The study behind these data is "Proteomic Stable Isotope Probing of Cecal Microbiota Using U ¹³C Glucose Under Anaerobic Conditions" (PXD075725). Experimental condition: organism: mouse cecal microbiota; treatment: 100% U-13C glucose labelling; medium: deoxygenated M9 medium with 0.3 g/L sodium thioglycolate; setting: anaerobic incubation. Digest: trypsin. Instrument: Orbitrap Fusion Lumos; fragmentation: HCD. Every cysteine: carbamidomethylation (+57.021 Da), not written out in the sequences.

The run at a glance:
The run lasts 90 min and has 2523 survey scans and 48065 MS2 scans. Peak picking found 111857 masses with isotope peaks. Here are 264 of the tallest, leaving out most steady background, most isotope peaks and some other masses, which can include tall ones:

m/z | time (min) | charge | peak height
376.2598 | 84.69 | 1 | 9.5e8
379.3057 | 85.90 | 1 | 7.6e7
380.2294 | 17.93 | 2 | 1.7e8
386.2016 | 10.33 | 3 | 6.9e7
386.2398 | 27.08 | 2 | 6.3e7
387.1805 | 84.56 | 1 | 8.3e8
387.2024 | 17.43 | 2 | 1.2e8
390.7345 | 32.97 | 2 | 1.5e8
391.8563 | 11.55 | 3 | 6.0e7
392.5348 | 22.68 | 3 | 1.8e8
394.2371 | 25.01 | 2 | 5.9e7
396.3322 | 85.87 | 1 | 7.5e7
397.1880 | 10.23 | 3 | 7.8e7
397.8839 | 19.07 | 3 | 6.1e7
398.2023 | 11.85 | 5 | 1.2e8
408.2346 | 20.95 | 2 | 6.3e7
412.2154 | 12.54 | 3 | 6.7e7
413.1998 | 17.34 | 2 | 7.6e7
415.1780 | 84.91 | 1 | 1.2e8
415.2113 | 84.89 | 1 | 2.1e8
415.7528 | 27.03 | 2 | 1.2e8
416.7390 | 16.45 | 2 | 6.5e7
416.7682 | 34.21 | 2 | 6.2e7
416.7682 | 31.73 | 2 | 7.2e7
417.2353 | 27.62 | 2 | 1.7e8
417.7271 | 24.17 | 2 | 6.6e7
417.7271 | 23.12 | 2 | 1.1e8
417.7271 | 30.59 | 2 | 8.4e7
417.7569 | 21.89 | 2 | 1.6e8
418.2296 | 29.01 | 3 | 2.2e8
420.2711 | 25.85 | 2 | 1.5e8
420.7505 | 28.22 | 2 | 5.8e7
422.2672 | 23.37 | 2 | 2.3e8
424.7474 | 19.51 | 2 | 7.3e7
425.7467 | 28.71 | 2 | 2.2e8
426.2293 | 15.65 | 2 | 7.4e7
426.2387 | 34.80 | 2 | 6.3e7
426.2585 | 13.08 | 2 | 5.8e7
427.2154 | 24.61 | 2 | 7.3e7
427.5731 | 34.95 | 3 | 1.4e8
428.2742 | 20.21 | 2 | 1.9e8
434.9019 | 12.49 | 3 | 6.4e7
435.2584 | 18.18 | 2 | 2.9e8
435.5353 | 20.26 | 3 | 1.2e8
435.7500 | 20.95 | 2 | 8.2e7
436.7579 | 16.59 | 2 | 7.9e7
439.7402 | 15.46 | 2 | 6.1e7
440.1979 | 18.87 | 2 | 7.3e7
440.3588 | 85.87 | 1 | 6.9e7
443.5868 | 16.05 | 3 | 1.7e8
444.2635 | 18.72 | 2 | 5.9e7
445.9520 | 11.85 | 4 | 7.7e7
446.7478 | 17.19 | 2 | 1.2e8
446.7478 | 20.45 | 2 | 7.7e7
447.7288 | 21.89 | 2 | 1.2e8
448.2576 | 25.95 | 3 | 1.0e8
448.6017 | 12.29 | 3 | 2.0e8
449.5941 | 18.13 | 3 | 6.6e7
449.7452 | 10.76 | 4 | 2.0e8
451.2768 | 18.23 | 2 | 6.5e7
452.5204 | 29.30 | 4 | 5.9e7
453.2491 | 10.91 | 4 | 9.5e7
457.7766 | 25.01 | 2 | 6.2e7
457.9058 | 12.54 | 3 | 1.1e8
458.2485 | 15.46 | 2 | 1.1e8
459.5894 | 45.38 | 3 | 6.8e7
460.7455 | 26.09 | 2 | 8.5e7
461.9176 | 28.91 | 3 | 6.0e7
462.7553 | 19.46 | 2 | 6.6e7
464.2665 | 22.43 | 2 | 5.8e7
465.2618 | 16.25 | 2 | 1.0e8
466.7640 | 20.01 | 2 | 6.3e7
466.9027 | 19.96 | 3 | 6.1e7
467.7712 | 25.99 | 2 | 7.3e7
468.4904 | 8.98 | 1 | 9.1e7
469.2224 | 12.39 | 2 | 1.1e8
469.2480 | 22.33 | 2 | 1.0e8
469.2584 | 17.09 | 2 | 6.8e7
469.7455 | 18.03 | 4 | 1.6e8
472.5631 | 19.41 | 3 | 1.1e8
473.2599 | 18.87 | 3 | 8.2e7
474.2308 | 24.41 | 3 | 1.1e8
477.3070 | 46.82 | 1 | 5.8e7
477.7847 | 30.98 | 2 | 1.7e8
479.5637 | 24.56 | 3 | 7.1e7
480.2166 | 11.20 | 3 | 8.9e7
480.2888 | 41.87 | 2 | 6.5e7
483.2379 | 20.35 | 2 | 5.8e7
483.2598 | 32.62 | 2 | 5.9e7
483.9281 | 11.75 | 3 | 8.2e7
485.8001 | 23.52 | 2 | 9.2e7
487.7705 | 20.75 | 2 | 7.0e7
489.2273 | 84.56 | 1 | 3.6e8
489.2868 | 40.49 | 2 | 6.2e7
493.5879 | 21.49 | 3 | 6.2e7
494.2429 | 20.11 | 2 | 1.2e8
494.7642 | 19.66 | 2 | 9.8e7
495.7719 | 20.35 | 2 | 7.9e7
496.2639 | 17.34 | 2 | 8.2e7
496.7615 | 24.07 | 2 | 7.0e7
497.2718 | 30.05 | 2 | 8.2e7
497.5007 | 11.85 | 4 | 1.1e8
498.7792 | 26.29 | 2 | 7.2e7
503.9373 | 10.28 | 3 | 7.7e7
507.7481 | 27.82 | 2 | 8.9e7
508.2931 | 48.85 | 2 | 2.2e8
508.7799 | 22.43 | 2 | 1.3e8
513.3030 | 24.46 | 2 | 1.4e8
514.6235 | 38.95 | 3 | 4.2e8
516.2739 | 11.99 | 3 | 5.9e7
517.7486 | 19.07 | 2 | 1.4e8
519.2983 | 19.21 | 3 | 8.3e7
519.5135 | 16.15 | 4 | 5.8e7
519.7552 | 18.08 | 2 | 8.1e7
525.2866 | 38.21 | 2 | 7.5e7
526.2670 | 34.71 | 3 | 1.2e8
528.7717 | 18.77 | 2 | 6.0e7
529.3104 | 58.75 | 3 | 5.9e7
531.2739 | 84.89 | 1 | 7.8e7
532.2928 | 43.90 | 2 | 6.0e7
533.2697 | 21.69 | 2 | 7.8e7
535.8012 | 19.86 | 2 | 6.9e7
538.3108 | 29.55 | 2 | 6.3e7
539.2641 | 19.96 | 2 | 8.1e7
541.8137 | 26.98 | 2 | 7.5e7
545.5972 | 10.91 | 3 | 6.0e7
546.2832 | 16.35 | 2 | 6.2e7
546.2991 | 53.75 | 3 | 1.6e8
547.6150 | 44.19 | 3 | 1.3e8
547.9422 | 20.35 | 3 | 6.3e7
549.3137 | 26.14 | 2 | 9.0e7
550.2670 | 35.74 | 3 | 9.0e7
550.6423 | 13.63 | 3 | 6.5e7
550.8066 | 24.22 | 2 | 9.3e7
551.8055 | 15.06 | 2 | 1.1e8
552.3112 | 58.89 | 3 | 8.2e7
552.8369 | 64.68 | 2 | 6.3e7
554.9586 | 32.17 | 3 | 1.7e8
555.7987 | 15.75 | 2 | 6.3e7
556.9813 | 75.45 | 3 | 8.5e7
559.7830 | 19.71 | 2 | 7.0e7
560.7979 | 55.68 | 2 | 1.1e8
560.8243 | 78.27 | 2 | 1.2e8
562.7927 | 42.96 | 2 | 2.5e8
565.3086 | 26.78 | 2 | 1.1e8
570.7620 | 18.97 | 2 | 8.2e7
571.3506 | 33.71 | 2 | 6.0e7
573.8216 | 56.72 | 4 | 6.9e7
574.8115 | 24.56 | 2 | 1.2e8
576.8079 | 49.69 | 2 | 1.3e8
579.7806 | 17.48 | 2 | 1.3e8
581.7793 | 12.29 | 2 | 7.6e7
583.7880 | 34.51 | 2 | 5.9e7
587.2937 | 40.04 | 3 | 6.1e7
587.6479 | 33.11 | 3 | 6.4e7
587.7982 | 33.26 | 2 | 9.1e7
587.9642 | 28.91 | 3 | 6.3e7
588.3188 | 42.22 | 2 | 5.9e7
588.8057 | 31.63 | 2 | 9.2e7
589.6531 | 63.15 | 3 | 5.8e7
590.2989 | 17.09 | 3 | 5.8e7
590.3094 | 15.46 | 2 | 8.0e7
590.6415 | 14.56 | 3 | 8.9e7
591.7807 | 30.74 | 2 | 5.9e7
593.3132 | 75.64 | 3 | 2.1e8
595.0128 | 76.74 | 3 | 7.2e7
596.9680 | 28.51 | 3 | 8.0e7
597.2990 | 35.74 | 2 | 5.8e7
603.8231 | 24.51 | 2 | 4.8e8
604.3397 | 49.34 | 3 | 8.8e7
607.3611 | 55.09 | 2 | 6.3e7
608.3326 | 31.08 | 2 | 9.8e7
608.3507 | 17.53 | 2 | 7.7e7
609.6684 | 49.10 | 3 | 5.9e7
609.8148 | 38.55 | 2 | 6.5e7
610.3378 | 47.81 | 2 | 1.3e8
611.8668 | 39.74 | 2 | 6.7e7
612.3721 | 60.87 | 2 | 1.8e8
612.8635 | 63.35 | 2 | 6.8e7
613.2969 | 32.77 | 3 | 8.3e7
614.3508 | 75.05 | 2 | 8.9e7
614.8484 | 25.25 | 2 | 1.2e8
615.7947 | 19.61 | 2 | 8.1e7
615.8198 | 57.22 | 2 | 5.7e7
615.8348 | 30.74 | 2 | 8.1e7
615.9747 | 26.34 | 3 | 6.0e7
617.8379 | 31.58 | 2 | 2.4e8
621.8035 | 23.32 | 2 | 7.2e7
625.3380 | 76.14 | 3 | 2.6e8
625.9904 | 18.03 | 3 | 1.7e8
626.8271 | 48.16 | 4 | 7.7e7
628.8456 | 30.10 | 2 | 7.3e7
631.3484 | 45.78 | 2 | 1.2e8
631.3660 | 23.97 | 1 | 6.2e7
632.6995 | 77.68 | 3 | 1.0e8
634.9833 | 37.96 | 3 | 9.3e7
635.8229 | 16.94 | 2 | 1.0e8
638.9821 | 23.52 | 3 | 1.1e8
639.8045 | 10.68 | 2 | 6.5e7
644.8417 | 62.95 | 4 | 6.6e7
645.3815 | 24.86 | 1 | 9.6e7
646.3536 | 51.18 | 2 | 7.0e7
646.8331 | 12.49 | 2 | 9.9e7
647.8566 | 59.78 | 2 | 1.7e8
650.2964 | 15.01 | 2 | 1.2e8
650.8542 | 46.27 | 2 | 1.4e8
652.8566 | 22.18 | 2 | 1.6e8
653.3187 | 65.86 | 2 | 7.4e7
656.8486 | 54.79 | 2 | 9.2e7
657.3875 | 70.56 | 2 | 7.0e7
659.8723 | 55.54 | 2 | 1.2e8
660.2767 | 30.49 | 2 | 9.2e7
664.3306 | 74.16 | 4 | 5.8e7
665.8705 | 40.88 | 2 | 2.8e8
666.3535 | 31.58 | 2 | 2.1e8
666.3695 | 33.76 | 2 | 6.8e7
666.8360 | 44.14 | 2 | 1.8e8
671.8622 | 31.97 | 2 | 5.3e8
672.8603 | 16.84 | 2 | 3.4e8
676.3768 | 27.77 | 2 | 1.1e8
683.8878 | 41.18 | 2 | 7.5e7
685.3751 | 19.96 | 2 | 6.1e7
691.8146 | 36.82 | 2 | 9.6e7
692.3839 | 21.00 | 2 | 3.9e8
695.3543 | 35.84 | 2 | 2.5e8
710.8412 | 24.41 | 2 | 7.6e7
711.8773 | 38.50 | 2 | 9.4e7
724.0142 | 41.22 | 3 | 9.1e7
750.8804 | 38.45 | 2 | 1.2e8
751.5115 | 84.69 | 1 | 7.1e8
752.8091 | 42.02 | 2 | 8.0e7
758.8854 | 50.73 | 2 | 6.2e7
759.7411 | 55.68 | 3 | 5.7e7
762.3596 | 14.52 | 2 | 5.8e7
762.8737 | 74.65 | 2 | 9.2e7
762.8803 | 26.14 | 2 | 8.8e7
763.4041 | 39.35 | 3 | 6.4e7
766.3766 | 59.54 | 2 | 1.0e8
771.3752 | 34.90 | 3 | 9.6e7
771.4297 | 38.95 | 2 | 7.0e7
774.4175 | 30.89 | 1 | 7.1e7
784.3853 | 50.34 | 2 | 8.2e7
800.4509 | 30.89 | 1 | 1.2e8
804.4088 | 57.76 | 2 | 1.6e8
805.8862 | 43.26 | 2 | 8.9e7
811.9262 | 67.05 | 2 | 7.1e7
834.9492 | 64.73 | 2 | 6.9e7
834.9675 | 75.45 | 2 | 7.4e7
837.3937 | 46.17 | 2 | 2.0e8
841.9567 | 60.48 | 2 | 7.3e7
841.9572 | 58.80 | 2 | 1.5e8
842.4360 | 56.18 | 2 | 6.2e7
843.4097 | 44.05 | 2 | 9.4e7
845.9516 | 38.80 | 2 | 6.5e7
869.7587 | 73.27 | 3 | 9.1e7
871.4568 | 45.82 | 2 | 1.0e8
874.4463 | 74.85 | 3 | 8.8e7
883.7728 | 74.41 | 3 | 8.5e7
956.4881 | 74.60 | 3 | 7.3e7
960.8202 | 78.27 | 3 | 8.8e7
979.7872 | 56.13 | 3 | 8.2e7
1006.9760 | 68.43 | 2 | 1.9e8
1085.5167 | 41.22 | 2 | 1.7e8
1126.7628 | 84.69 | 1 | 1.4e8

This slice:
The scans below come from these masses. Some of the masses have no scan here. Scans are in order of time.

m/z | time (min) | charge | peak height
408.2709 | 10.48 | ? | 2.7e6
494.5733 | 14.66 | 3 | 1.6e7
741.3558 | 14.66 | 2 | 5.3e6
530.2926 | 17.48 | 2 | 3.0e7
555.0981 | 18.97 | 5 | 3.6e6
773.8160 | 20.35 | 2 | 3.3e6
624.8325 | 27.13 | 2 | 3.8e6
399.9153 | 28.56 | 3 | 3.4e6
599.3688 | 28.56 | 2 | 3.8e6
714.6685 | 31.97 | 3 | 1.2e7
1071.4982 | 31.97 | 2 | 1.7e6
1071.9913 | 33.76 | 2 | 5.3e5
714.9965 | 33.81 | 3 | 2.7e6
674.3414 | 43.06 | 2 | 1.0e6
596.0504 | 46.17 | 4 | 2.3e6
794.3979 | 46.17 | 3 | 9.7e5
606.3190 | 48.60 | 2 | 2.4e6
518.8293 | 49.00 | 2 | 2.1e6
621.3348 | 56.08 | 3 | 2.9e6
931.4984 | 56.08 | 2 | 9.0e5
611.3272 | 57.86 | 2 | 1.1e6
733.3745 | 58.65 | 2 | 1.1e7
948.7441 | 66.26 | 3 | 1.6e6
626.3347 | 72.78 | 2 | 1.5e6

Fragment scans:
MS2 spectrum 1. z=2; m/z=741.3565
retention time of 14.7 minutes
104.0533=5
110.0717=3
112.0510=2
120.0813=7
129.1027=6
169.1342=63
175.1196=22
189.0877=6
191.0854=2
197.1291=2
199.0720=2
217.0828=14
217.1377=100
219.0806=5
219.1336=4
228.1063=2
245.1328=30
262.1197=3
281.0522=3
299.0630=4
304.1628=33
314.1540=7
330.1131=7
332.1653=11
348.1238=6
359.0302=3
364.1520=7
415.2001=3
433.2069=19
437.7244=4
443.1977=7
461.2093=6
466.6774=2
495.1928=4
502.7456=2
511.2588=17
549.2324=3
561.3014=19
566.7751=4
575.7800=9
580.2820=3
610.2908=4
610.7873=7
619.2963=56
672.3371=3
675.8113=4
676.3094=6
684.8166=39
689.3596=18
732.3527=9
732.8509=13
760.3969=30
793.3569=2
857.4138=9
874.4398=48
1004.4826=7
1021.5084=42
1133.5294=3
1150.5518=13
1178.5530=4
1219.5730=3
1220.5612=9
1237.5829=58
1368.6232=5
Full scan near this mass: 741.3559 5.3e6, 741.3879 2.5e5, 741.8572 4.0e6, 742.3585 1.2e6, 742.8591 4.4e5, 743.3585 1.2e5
Annotation:
y1 +R	175.1196
y2 +E	304.1628
y3 +E	433.2069
y4 +K	561.3014
y5 +Q	689.3596
y6 +A	760.3969
y7 +N	874.4398
y7^2	437.7244
y8 +F	1021.5084
y8^2	511.2588
y9 +E	1150.5518
y9^2	575.7800
y10 +S	1237.5829
y10^2	619.2963
y11 +M	1368.6232
y11^2	684.8166
b2 +IM	245.1328
b3 +S	332.1653
b4 +E	461.2093
b7 +FNA	793.3569
b10 +QKE	1178.5530
y5-17	672.3371
y7-17	857.4138
y8-17	1004.4826
y8-17^2	502.7456
y9-17	1133.5294
y9-18^2	566.7751
y10-18	1219.5730
y10-17	1220.5612
y10-18^2	610.2908
y10-17^2	610.7873
y11-18^2	675.8113
y11-17^2	676.3094
b3-18	314.1540
b4-18	443.1977
a2	217.1377
p-18^2	732.3527
p-17^2	732.8509
internal-SE-28	189.0877
internal-MS-28	191.0854
internal-SE-18	199.0720
internal-SE	217.0828
internal-MS	219.0806
internal-FN	262.1197
internal-MSE-18	330.1131
internal-MSE	348.1238
internal-SEF	364.1520
internal-MSEF	495.1928
immonium M	104.0533
immonium F	120.0813
Candidates, best first:
#1 IMSEFNAQKEER, 99%

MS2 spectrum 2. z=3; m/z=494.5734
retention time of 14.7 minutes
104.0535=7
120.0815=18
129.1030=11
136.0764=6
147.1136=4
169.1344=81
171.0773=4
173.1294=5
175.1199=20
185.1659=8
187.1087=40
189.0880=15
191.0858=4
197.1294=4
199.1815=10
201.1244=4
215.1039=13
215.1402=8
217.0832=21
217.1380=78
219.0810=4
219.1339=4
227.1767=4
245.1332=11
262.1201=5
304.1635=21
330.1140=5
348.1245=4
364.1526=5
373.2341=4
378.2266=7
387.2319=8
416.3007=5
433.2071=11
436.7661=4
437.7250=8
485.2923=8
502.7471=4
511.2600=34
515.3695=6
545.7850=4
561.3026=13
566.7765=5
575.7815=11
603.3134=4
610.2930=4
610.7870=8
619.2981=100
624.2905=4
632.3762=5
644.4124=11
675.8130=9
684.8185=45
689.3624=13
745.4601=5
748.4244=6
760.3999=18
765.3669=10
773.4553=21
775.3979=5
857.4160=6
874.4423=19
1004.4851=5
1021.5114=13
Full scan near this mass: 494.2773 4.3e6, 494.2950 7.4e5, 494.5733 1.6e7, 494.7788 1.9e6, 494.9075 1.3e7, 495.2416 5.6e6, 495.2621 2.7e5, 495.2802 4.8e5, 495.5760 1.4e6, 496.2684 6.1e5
Same neutral mass as scan 1, in a different charge state and at about the same time. Shared peaks include scan 1's y6, y7, y7^2, y8, y8^2, y9^2, y10^2 and y11^2.
Annotation:
y1 +R	175.1199
y2 +E	304.1635
y3 +E	433.2071
y4 +K	561.3026
y5 +Q	689.3624
y6 +A	760.3999
y7 +N	874.4423
y7^2	437.7250
y8 +F	1021.5114
y8^2	511.2600
y9^2 +E	575.7815
y10^2 +S	619.2981
y11^2 +M	684.8185
b2 +IM	245.1332
y7-17	857.4160
y8-17	1004.4851
y8-17^2	502.7471
y9-18^2	566.7765
y10-18^2	610.2930
y10-17^2	610.7870
y11-18^2	675.8130
a2	217.1380
internal-SE-28	189.0880
internal-MS-28	191.0858
internal-SE	217.0832
internal-MS	219.0810
internal-FN	262.1201
internal-MSE-18	330.1140
internal-MSE	348.1245
internal-SEF	364.1526
immonium M	104.0535
immonium F	120.0815
Candidates, best first:
#1 IMSEFNAQKEER, 99%

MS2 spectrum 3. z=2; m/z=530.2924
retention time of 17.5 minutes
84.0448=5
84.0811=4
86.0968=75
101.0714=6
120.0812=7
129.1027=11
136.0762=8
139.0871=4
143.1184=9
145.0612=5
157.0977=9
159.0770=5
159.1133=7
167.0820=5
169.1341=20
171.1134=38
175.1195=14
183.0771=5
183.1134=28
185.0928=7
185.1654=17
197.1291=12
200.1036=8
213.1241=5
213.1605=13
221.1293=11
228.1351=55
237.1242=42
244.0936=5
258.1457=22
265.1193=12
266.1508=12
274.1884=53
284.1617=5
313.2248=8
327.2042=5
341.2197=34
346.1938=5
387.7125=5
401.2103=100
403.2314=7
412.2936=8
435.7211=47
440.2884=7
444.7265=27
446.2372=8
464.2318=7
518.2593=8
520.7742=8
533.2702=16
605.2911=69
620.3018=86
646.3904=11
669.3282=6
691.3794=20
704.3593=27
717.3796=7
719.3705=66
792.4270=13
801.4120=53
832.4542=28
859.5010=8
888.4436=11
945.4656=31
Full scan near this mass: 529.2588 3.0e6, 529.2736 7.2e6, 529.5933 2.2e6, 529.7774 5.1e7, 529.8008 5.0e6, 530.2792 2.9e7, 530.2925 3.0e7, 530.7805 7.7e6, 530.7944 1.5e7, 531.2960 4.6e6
Annotation:
y1 +R	175.1195
y2 +V	274.1884
y4 +GD	446.2372
y5 +S	533.2702
y6 +S	620.3018
y7 +V	719.3705
y8 +L	832.4542
b3 +GAV	228.1351
b4 +L	341.2197
b5 +V	440.2884
a2	101.0714
a4	313.2248
a5	412.2936
immonium L/I	86.0968
Candidates, best first:
#1 GAVLVSSGDVR, 98%
Probable co-eluting peptide: IGSPVSDEVR, 2+, precursor 529.78. Ions: b2 171.1134, b3 258.1457, y3 403.2314, y4 518.2593, y5 605.2911, y6 704.3593, y7 801.4120, y8 888.4436, y9 945.4656

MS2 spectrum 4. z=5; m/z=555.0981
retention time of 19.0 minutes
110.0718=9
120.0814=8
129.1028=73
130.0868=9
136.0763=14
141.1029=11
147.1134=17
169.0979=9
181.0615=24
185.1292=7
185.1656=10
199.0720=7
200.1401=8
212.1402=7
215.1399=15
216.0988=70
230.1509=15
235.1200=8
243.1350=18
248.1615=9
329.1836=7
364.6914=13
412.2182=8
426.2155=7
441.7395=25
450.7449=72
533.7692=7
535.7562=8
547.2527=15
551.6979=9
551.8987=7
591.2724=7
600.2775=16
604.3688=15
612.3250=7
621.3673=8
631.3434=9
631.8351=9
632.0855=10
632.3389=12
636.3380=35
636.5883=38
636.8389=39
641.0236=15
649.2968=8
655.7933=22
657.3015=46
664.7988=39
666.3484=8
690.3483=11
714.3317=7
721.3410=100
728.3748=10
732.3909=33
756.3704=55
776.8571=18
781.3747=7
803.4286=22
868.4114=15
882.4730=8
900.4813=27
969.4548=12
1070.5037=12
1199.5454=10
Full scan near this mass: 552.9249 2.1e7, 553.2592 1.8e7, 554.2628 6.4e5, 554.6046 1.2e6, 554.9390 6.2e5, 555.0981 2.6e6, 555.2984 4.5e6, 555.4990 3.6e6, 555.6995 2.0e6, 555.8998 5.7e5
Annotation:
y1 +K	147.1134
y2 +T	248.1615
y6	604.3688
y12^2	621.3673
y19^3	641.0236
b2 +TK	230.1509
b7^2	426.2155
y1-18	129.1028
y1-17	130.0868
b2-18	212.1402
p-17^5	551.6979
immonium H	110.0718
p-17^5 M+1	551.8987
Candidates, best first:
#1 TKPHCNIGTIGHVDHGKTTLTAAITK, 60%

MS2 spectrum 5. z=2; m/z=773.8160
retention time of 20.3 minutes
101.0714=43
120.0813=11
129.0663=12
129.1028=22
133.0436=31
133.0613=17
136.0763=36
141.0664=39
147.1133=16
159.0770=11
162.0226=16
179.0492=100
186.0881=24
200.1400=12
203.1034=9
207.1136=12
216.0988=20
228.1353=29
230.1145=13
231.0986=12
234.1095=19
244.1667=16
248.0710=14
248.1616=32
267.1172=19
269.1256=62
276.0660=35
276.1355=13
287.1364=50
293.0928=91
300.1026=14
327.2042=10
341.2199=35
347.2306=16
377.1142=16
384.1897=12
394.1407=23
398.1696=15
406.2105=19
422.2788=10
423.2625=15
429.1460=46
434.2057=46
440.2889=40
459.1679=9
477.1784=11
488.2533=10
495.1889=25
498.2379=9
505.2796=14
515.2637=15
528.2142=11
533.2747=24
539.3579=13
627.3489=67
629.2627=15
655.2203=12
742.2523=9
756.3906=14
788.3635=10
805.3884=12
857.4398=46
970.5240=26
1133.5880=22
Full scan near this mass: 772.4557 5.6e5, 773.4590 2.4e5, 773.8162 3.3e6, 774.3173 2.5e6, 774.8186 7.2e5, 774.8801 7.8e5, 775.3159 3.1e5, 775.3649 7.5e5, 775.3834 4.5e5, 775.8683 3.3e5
Annotation:
y1 +C	179.0492
y2 +N	293.0928
y3 +T	394.1407
y4 +T	495.1889
y5 +C	655.2203
y6 +S	742.2523
b2 +GT	159.0770
b3 +Q	287.1364
b4 +F	434.2057
b5 +V	533.2747
b8 +SNA	805.3884
y2-17	276.0660
y3-17	377.1142
y4-18	477.1784
b2-18	141.0664
b3-18	269.1256
b5-18	515.2637
b8-17	788.3635
a4	406.2105
a5	505.2796
immonium Q	101.0714
immonium F	120.0813
immonium C(cam)	133.0436
Candidates, best first:
#1 GTQFVSNASCTTNC, 99%

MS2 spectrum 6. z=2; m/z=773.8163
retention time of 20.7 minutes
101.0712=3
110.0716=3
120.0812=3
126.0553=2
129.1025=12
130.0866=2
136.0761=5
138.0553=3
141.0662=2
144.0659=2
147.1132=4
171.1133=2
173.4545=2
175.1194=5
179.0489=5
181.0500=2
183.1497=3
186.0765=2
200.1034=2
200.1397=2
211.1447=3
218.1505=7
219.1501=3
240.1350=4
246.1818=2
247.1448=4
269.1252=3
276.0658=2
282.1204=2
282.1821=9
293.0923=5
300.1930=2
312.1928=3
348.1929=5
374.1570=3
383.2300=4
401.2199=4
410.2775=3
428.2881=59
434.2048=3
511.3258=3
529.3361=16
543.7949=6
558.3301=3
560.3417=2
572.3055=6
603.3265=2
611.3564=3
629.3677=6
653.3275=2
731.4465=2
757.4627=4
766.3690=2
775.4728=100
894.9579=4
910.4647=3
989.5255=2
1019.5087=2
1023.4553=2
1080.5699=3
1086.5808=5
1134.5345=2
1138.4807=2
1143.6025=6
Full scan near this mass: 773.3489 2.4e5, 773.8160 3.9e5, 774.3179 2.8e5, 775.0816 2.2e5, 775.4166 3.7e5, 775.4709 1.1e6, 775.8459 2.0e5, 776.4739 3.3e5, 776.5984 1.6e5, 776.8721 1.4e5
The same precursor as scan 5 and at about the same time. Shared peaks include that scan's b4, y1 and y2.
Annotation:
y1 +C	179.0489
y2 +N	293.0923
b4	434.2048
y2-17	276.0658
b2-18	141.0662
b3-18	269.1252
immonium Q	101.0712
immonium F	120.0812
Candidates, best first:
#1 GTQFVSNASCTTNC, 60%

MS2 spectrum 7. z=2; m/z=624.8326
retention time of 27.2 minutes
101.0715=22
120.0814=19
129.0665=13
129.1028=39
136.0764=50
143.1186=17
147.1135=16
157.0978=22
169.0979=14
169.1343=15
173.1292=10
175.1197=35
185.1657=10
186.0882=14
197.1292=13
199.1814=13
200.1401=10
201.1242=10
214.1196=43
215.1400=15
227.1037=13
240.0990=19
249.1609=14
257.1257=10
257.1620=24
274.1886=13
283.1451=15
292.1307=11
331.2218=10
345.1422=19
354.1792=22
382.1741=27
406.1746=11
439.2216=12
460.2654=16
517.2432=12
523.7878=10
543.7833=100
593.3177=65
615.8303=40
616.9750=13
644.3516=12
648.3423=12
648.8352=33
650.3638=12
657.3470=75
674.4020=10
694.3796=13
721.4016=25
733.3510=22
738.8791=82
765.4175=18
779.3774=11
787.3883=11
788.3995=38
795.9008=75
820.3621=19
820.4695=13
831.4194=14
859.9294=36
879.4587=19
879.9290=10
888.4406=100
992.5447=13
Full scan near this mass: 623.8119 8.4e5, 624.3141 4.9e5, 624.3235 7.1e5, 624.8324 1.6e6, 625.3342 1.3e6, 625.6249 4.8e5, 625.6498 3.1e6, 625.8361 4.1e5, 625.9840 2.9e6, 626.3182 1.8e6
Annotation:
y1 +K	147.1135
y3 +YE	439.2216
y6 +AAL	694.3796
y7 +A	765.4175
y8 +N	879.4587
y9 +I	992.5447
b2 +QQ	257.1257
y1-18	129.1028
b2-17	240.0990
a1	101.0715
p-18^2	615.8303
immonium Y	136.0764
Candidates, best first:
#1 QQINAAALYEK, 99%

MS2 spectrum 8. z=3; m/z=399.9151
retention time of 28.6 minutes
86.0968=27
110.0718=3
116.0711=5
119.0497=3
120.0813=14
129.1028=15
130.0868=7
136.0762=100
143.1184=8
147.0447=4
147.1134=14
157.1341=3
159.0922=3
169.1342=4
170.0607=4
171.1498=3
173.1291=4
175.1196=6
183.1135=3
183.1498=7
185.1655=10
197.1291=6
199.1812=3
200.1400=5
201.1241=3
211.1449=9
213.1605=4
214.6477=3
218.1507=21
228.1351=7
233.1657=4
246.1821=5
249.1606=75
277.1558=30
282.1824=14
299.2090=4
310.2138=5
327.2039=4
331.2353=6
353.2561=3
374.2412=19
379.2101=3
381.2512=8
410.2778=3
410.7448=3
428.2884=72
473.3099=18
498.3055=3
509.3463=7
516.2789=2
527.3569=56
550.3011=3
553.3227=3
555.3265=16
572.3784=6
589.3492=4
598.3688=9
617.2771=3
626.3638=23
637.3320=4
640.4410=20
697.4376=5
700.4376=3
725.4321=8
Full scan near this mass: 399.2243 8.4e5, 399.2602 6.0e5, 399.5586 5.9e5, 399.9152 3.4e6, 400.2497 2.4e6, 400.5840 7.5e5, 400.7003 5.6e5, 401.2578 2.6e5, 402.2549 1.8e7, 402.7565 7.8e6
Annotation:
y1 +K	147.1134
y2 +V	246.1821
y4 +GA	374.2412
y5 +V	473.3099
y6 +V	572.3784
y8 +GA	700.4376
b4	498.3055
b5 +G	555.3265
b6 +A	626.3638
b7 +V	725.4321
y1-18	129.1028
y1-17	130.0868
y3-18	299.2090
a6	598.3688
a7	697.4376
immonium L/I	86.0968
Candidates, best first:
#1 RLEVGAVVGAVK, 99%

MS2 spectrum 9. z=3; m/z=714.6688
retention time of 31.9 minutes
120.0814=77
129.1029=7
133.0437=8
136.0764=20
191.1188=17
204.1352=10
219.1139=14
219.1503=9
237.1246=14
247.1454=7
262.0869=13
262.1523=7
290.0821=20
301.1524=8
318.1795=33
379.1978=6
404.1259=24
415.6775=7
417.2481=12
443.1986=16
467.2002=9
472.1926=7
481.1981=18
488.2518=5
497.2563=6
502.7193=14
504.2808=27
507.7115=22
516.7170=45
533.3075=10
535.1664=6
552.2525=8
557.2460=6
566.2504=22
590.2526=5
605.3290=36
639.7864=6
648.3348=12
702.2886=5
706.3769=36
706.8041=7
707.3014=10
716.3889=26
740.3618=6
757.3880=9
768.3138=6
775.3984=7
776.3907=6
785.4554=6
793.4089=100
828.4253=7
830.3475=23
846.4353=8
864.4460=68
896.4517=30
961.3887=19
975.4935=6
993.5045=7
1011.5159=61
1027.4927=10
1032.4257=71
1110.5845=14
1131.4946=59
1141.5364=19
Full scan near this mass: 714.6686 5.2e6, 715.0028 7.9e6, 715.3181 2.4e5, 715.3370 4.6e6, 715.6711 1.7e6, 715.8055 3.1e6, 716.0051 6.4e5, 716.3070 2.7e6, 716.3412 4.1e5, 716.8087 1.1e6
Annotation:
y2 +GK	204.1352
y3 +N	318.1795
y4 +V	417.2481
y5 +S	504.2808
y6 +T	605.3290
y7 +T	706.3769
y8 +S	793.4089
y9 +A	864.4460
y10 +F	1011.5159
y11 +V	1110.5845
b7	702.2886
b8 +Q	830.3475
b8^2	415.6775
b9 +M	961.3887
b9^2	481.1981
b10 +A	1032.4257
b10^2	516.7170
b11 +V	1131.4946
b11^2	566.2504
b12^2 +F	639.7864
y1-18	129.1029
y3-17	301.1524
y8-18	775.3984
y9-18	846.4353
y10-18	993.5045
y10-18^2	497.2563
b9-18^2	472.1926
b10-18^2	507.7115
b11-18^2	557.2460
a2	237.1246
internal-FA-28	191.1188
internal-FA	219.1139
internal-VF-28	219.1503
internal-VF	247.1454
immonium F	120.0814
immonium Y	136.0764
Candidates, best first:
#1 TYGGHGEQMAVFASTTSVNGK, 99%

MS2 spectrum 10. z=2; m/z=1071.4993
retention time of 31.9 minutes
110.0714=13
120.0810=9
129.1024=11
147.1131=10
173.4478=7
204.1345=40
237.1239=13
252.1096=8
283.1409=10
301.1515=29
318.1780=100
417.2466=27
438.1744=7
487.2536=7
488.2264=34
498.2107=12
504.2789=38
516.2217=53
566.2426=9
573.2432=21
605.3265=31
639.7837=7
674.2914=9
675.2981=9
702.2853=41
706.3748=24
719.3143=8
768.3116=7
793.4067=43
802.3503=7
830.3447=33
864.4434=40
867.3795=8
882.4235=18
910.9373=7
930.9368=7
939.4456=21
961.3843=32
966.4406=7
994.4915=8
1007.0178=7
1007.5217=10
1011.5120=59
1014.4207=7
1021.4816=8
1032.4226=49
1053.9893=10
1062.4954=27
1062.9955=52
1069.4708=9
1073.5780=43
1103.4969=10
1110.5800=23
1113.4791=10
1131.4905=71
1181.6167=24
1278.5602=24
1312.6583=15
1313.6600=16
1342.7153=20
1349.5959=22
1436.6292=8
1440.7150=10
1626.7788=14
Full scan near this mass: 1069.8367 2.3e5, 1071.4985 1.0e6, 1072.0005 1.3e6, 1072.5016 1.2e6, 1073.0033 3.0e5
The same neutral mass as scan 9, in a different charge state and at about the same time. The peaks in common include scan 9's y4, y5, y6, y7, y8, y9, y10 and y11.
Annotation:
y1 +K	147.1131
y2 +G	204.1345
y3 +N	318.1780
y4 +V	417.2466
y5 +S	504.2789
y6 +T	605.3265
y7 +T	706.3748
y8 +S	793.4067
y9 +A	864.4434
y10 +F	1011.5120
y11 +V	1110.5800
y12 +A	1181.6167
y13 +M	1312.6583
y14 +Q	1440.7150
y16 +GE	1626.7788
y17^2 +H	882.4235
y18^2 +G	910.9373
y19^2 +G	939.4456
b5	516.2217
b6 +G	573.2432
b7 +E	702.2853
b8 +Q	830.3447
b9 +M	961.3843
b10 +A	1032.4226
b11 +V	1131.4905
b12 +F	1278.5602
b12^2	639.7837
b13 +A	1349.5959
b13^2	675.2981
b14 +S	1436.6292
y1-18	129.1024
y3-17	301.1515
y5-17	487.2536
y10-17	994.4915
y19-17^2	930.9368
b5-18	498.2107
b10-18	1014.4207
b11-18	1113.4791
a2	237.1239
a5	488.2264
a7	674.2914
a8	802.3503
a11	1103.4969
p-18^2	1062.4954
p-17^2	1062.9955
internal-GGH	252.1096
immonium H	110.0714
immonium F	120.0810
y13 M+1	1313.6600
Candidates, best first:
#1 TYGGHGEQMAVFASTTSVNGK, 99%

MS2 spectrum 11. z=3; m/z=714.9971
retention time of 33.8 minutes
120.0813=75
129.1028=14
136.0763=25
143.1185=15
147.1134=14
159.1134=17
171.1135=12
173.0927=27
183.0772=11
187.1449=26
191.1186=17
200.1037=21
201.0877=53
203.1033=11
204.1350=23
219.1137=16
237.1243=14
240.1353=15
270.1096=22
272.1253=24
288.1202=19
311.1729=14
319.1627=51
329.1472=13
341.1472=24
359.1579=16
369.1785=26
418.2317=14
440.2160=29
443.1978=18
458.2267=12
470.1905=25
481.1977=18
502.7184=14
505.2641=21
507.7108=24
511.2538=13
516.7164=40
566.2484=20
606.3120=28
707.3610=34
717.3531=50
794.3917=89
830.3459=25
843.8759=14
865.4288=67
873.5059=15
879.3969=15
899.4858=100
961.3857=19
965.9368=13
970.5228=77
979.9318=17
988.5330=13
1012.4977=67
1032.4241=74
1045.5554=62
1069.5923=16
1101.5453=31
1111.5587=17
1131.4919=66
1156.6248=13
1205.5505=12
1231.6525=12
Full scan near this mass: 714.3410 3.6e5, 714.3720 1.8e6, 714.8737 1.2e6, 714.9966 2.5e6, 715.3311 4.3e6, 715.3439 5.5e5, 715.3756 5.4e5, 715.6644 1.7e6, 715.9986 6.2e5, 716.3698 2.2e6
Compared with scan 9, the neutral mass is about 0.98 Da heavier. Recurring here: scan 9's b8, b9, b9^2, b10, b10^2, b11, b11^2 and y2. Shifted by that mass: that scan's y3 to 319.1627, y4 to 418.2317, y5 to 505.2641, y6 to 606.3120, y7 to 707.3610.
Annotation:
y1 +K	147.1134
y2 +G	204.1350
y3 +N[Deamidated]	319.1627
y4 +V	418.2317
y5 +S	505.2641
y6 +T	606.3120
y7 +T	707.3610
y8 +S	794.3917
y9 +A	865.4288
y10 +F	1012.4977
y11 +V	1111.5587
b8	830.3459
b9 +M	961.3857
b9^2	481.1977
b10 +A	1032.4241
b10^2	516.7164
b11 +V	1131.4919
b11^2	566.2484
y1-18	129.1028
b10-18^2	507.7108
a2	237.1243
internal-AV-28	143.1185
internal-AV	171.1135
internal-FA-28	191.1186
internal-TT	203.1033
internal-FA	219.1137
internal-VN[Deamidated]G	272.1253
internal-SVN[Deamidated]G	359.1579
immonium F	120.0813
immonium Y	136.0763
Candidates, best first:
#1 TYGGHGEQMAVFASTTSVN[Deamidated]GK, 95%

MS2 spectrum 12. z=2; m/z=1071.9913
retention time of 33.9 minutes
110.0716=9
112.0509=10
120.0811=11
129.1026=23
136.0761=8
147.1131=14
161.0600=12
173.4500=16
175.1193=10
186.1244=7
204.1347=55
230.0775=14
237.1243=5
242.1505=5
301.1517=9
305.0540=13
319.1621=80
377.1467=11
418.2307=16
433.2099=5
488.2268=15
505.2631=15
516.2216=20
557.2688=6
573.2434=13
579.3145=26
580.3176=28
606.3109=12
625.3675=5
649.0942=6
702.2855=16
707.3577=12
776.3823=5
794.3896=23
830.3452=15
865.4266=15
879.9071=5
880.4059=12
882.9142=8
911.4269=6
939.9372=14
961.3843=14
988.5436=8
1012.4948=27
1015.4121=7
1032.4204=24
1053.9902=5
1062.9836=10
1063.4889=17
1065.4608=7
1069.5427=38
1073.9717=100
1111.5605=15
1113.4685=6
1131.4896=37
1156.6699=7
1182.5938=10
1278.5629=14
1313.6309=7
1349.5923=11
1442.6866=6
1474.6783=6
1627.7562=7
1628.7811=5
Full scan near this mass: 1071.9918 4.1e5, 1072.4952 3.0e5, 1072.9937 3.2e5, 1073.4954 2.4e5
Same neutral mass as scan 11, in a different charge state and at about the same time. Recurring here: that scan's y4, y5, y6, y7, y8, y9, y10 and y11.
Annotation:
y1 +K	147.1131
y2 +G	204.1347
y3 +N[Deamidated]	319.1621
y4 +V	418.2307
y5 +S	505.2631
y6 +T	606.3109
y7 +T	707.3577
y8 +S	794.3896
y9 +A	865.4266
y10 +F	1012.4948
y11 +V	1111.5605
y12 +A	1182.5938
y13 +M	1313.6309
y16 +GEQ	1627.7562
y17^2 +H	882.9142
y18^2 +G	911.4269
y19^2 +G	939.9372
b5	516.2216
b6 +G	573.2434
b7 +E	702.2855
b8 +Q	830.3452
b9 +M	961.3843
b10 +A	1032.4204
b11 +V	1131.4896
b12 +F	1278.5629
b13 +A	1349.5923
y1-18	129.1026
y2-18	186.1244
y3-18	301.1517
y8-18	776.3823
b11-18	1113.4685
a2	237.1243
a5	488.2268
p-18^2	1062.9836
p-17^2	1063.4889
immonium H	110.0716
immonium F	120.0811
immonium Y	136.0761
Candidates, best first:
#1 TYGGHGEQMAVFASTTSVN[Deamidated]GK, 95%

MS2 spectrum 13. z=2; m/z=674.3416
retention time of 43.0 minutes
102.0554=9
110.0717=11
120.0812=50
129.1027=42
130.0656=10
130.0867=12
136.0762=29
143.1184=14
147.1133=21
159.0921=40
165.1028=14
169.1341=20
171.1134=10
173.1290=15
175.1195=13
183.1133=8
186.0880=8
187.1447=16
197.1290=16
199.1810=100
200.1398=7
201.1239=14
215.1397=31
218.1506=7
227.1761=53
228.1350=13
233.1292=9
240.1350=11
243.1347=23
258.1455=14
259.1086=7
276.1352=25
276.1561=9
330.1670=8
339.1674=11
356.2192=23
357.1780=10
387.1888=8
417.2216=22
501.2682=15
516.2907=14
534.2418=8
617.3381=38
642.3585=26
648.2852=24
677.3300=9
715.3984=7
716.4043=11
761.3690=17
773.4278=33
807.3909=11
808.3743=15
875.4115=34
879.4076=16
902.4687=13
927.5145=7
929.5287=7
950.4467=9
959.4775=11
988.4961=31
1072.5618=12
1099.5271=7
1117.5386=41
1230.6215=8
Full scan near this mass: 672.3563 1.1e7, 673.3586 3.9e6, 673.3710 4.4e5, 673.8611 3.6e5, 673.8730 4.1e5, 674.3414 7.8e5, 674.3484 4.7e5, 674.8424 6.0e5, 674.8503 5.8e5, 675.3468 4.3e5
Annotation:
y1 +K	147.1133
y2 +E	276.1561
y6	677.3300
y6^2	339.1674
y7 +M	808.3743
y8 +A	879.4076
y9 +A	950.4467
b2 +LG	171.1134
y1-18	129.1027
y1-17	130.0867
y2-18	258.1455
y3-17	330.1670
a2	143.1184
immonium E	102.0554
Candidates, best first:
#1 LGLNAAMMQAAEK, 90%

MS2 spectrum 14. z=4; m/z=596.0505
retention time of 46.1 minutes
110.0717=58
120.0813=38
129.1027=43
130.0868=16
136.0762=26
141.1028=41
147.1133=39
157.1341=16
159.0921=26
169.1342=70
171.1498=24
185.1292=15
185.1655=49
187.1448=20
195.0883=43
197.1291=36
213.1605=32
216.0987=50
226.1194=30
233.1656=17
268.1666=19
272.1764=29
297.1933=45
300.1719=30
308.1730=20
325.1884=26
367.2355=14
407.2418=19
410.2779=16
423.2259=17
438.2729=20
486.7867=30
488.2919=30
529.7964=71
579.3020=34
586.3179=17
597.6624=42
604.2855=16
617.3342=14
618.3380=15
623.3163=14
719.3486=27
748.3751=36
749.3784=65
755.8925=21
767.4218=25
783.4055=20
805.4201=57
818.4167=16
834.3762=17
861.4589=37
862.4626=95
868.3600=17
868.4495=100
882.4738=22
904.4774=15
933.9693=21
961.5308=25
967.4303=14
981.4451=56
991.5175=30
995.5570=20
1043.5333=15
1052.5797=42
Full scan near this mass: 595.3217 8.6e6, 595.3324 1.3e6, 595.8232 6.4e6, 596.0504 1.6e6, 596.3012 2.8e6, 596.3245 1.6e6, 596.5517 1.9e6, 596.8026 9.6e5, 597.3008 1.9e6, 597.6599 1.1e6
Annotation:
y1 +K	147.1133
y8	904.4774
y13^2	755.8925
y15^2 +PQ	868.4495
y15^3	579.3020
y16^2 +M	933.9693
b2 +IW	300.1719
y1-18	129.1027
y1-17	130.0868
a2	272.1764
immonium Y	136.0762
immonium W	159.0921
Candidates, best first:
#1 IWTNMPQDSYKIVENADKTK, 90%

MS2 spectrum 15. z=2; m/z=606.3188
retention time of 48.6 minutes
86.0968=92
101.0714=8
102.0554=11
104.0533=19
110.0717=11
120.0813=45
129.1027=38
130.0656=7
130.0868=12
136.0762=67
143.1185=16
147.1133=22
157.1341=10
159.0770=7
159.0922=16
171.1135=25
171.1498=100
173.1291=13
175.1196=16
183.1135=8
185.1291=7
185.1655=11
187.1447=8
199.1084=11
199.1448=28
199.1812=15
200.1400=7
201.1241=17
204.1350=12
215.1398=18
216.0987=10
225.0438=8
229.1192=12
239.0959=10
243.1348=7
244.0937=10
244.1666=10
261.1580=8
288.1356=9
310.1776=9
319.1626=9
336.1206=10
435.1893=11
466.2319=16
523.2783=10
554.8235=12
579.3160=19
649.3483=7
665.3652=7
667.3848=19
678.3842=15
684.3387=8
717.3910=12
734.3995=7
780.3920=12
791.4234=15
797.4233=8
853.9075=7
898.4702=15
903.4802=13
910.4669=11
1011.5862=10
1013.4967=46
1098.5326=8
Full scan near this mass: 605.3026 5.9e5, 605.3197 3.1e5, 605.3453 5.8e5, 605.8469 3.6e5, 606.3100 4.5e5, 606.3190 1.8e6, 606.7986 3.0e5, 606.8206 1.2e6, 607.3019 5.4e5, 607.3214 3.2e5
Annotation:
y1 +K	147.1133
y2 +G	204.1350
y3 +D	319.1626
y4 +F	466.2319
y5 +L	579.3160
y6 +V	678.3842
y8 +GY	898.4702
y9 +D	1013.4967
b2 +VV	199.1448
y1-18	129.1027
y1-17	130.0868
a2	171.1498
internal-DGY	336.1206
internal-VDGY	435.1893
immonium L/I	86.0968
immonium F	120.0813
immonium Y	136.0762
Candidates, best first:
#1 VVDGYVLFDGK, 99%

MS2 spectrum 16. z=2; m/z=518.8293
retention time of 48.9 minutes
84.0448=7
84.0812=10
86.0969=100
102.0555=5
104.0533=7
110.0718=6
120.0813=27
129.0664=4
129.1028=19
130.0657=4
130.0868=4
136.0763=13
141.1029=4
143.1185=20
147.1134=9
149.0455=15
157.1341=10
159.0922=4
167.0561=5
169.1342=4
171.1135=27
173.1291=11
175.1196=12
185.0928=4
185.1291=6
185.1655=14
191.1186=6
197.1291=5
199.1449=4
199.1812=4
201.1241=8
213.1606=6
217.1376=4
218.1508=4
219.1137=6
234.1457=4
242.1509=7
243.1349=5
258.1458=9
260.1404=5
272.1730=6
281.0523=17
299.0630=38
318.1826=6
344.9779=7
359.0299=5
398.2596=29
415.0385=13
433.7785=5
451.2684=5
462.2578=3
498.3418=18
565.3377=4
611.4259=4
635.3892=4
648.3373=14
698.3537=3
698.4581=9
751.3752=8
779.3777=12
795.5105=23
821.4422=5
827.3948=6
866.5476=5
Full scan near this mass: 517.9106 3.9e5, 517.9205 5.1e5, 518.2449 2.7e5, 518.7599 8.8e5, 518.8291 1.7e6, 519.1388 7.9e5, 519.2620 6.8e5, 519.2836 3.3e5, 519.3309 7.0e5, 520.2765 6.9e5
Annotation:
y1 +R	175.1196
y4 +PIL	498.3418
y5 +L	611.4259
y6 +S	698.4581
y7 +P	795.5105
y7^2	398.2596
y8 +A	866.5476
y8^2	433.7785
b2 +VA	171.1135
b3 +A	242.1509
a2	143.1185
immonium L/I	86.0969
Candidates, best first:
#1 VAAPSLPILR, 99%

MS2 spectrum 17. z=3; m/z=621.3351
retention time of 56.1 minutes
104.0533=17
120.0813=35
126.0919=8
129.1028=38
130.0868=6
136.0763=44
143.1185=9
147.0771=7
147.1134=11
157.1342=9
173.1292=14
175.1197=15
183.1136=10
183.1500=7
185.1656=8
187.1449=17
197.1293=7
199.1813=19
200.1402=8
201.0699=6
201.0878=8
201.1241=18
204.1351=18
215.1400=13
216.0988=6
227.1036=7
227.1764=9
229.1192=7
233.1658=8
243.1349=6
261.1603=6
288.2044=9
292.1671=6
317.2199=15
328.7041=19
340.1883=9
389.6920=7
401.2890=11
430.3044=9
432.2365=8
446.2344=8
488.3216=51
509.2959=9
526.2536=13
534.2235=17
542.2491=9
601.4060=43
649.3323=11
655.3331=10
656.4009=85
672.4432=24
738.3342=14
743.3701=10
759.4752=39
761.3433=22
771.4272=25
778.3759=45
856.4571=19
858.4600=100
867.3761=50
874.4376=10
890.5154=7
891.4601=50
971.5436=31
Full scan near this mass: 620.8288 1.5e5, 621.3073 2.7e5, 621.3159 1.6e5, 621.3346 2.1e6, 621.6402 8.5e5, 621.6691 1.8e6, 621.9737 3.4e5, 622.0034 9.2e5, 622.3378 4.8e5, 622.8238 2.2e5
Annotation:
y1 +K	147.1134
y2 +G	204.1351
y3 +L	317.2199
y4 +L	430.3044
y6 +PE	656.4009
y6^2	328.7041
y7 +D	771.4272
y8 +S	858.4600
y9 +L	971.5436
b2 +YK	292.1671
b6	649.3323
b7 +E	778.3759
b7^2	389.6920
b8 +L	891.4601
b8^2	446.2344
y1-18	129.1028
y1-17	130.0868
b7-17	761.3433
b8-17	874.4376
internal-LS-28	173.1292
internal-LS-18	183.1136
internal-LL-28	199.1813
internal-AE	201.0878
internal-LS	201.1241
internal-EL-28	215.1400
internal-NT	216.0988
internal-PE	227.1036
internal-LL	227.1764
internal-EL	243.1349
internal-PEL	340.1883
immonium Y	136.0763
Candidates, best first:
#1 YKNTAAELLSDPELLGK, 99%

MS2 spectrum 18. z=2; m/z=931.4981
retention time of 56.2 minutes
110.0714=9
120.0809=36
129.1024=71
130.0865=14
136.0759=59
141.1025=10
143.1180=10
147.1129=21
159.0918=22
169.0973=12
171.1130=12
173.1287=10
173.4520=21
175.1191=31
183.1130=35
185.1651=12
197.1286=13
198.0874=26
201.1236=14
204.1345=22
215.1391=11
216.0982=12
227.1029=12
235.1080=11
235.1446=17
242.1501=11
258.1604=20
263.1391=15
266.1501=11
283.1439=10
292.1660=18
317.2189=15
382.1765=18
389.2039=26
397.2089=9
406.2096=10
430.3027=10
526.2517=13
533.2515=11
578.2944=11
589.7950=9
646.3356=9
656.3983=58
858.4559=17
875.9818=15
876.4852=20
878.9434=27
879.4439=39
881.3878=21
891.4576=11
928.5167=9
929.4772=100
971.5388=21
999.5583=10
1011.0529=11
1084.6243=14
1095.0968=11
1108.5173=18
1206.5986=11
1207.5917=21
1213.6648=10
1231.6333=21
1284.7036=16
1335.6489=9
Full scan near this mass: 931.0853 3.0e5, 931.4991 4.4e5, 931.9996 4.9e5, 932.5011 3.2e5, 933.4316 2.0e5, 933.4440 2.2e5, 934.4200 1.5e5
Same neutral mass as scan 17, in a different charge state and at about the same time. Recurring here: scan 17's b8, y1, y2, y3, y4, y6, y8 and y9.
Annotation:
y1 +K	147.1129
y2 +G	204.1345
y3 +L	317.2189
y4 +L	430.3027
y6 +PE	656.3983
y8 +SD	858.4559
y9 +L	971.5388
y10 +L	1084.6243
y11 +E	1213.6648
y12 +A	1284.7036
b2 +YK	292.1660
b3 +N	406.2096
b5 +TA	578.2944
b8 +AEL	891.4576
b11 +LSD	1206.5986
y1-18	129.1024
y1-17	130.0865
immonium Y	136.0759
Candidates, best first:
#1 YKNTAAELLSDPELLGK, 99%

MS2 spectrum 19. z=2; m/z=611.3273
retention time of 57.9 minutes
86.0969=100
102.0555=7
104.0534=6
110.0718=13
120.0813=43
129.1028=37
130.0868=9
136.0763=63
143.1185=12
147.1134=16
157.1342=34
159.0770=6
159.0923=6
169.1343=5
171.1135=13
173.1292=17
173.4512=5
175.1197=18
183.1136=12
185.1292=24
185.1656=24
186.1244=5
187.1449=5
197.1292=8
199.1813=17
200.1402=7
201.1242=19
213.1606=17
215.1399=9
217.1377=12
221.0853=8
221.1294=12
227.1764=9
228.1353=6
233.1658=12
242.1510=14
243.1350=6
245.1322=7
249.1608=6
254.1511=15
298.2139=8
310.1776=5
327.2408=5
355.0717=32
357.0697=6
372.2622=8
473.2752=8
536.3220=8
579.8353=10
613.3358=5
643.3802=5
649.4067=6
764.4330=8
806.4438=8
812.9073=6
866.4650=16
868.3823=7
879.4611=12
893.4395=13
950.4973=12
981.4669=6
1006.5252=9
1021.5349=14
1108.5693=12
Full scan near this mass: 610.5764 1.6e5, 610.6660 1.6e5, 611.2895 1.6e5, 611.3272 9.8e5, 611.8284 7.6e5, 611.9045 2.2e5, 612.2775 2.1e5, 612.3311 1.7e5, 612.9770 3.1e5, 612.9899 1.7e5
Annotation:
y1 +R	175.1197
y4 +FTL	536.3220
y5 +L	649.4067
y6 +D	764.4330
y7 +D	879.4611
y8 +A	950.4973
y9 +A	1021.5349
y10 +S	1108.5693
b2 +IS	201.1242
b2-18	183.1136
b3-18	254.1511
a2	173.1292
immonium L/I	86.0969
immonium F	120.0813
Candidates, best first:
#1 ISAADDLFTLR, 99%

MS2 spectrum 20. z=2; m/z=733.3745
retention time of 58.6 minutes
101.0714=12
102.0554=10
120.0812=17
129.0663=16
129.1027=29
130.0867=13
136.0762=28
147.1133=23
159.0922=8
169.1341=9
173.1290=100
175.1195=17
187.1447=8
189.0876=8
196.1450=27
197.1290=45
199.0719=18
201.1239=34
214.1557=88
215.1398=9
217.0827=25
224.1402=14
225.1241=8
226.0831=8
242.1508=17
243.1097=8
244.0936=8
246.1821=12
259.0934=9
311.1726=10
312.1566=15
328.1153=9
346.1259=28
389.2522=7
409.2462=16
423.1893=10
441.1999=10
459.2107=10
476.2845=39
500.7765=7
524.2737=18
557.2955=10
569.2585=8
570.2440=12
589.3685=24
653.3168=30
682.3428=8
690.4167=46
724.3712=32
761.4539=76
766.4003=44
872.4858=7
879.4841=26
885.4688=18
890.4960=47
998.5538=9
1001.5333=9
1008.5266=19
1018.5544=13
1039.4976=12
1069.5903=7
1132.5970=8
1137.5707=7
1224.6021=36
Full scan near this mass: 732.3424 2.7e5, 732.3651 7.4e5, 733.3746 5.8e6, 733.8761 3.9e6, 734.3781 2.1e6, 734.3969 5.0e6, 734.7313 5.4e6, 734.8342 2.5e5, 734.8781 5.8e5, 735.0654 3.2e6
Annotation:
y1 +K	147.1133
y2 +V	246.1821
y3 +Y	409.2462
y4 +D	524.2737
y5 +E	653.3168
y6 +I	766.4003
y7 +I	879.4841
y8 +E	1008.5266
y9 +E	1137.5707
y10 +S	1224.6021
b2 +QI	242.1508
y1-18	129.1027
y1-17	130.0867
b2-18	224.1402
b2-17	225.1241
b3-18	311.1726
b3-17	312.1566
b4-17	441.1999
b5-18	569.2585
b5-17	570.2440
b6-18	682.3428
b9-18	1039.4976
a1	101.0714
a2	214.1557
p-18^2	724.3712
internal-SEE-18	328.1153
internal-SEE	346.1259
internal-ISEE	459.2107
immonium E	102.0554
immonium Y	136.0762
Candidates, best first:
#1 QISEEIIEDYVK, 99%

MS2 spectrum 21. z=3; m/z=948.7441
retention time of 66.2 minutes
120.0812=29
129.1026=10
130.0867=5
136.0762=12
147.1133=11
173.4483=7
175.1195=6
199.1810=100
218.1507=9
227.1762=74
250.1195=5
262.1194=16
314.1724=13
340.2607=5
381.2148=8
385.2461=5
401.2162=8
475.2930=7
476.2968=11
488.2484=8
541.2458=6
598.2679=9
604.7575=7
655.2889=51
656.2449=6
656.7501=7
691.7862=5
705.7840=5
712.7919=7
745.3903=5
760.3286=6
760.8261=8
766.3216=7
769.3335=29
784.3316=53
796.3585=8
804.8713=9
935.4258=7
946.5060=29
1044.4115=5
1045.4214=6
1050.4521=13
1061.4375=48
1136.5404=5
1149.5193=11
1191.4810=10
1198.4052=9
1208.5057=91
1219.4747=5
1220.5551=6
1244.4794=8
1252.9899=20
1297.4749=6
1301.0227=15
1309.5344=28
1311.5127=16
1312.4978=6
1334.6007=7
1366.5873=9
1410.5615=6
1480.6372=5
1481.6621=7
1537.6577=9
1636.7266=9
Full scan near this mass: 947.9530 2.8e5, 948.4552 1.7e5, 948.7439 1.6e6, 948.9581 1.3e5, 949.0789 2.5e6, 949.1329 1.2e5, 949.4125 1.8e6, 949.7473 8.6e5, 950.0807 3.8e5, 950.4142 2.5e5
Annotation:
y1 +K	147.1133
y2 +A	218.1507
y3 +Y	381.2148
y4 +C	541.2458
y5 +G	598.2679
y6 +G	655.2889
y7 +E	784.3316
y9 +NY	1061.4375
y10 +F	1208.5057
y10^2	604.7575
y22^2	1252.9899
y23^2 +I	1309.5344
b2 +LL	227.1762
b3 +I	340.2607
b10	1136.5404
b12 +DD	1366.5873
b13 +N	1480.6372
b14 +G	1537.6577
b14^2	769.3335
b15 +V	1636.7266
y1-18	129.1026
y1-17	130.0867
y7-18	766.3216
y9-17	1044.4115
y10-17	1191.4810
y22-17^2	1244.4794
y23-17^2	1301.0227
b14-18^2	760.3286
b14-17^2	760.8261
a2	199.1810
internal-FN	262.1194
immonium F	120.0812
immonium Y	136.0762
Candidates, best first:
#1 LLIGDDEHGWDDNGVFNYEGGCYAK, 99%

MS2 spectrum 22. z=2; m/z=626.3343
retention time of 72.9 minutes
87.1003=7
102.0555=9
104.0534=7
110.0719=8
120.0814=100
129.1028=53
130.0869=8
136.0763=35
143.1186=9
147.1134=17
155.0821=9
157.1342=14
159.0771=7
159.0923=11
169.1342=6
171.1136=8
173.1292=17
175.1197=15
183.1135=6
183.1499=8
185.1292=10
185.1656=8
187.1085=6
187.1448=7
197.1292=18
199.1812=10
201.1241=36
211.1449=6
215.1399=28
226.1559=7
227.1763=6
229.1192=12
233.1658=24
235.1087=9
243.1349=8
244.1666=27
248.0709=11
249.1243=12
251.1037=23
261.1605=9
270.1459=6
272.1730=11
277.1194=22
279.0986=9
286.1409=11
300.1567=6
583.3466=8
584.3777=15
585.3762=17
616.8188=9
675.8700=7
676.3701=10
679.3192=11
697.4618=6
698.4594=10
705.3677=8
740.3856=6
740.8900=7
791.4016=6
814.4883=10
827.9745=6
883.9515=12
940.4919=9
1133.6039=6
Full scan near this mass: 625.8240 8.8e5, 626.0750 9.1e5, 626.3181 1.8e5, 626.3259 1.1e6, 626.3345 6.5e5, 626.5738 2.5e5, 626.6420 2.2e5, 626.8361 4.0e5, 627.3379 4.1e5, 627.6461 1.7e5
Annotation:
y1 +K	147.1134
y5	584.3777
y6 +I	697.4618
b2 +DY	279.0986
y1-18	129.1028
y1-17	130.0869
a2	251.1037
immonium E	102.0555
immonium F	120.0814
immonium Y	136.0763
Candidates, best first:
#1 DYFEIPINLK, 90%

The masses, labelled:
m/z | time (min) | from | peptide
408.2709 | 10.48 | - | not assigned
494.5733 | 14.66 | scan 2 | IMSEFNAQKEER
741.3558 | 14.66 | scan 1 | IMSEFNAQKEER
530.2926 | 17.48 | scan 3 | GAVLVSSGDVR
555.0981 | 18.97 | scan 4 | TKPHCNIGTIGHVDHGKTTLTAAITK (uncertain)
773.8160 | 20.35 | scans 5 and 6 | GTQFVSNASCTTNC
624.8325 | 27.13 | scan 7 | QQINAAALYEK
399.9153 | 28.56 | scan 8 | RLEVGAVVGAVK
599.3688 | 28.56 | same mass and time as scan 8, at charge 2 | RLEVGAVVGAVK
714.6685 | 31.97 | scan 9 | TYGGHGEQMAVFASTTSVNGK
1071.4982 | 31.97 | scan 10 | TYGGHGEQMAVFASTTSVNGK
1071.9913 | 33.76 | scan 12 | TYGGHGEQMAVFASTTSVN[Deamidated]GK
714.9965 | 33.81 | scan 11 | TYGGHGEQMAVFASTTSVN[Deamidated]GK
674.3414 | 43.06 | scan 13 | LGLNAAMMQAAEK
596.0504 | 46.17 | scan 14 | IWTNMPQDSYKIVENADKTK
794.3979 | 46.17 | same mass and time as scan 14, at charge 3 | IWTNMPQDSYKIVENADKTK
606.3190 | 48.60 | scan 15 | VVDGYVLFDGK
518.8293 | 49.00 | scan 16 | VAAPSLPILR
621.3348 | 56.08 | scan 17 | YKNTAAELLSDPELLGK
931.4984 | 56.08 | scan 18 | YKNTAAELLSDPELLGK
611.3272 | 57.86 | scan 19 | ISAADDLFTLR
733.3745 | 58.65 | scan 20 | QISEEIIEDYVK
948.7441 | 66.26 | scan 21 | LLIGDDEHGWDDNGVFNYEGGCYAK
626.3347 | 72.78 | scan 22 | DYFEIPINLK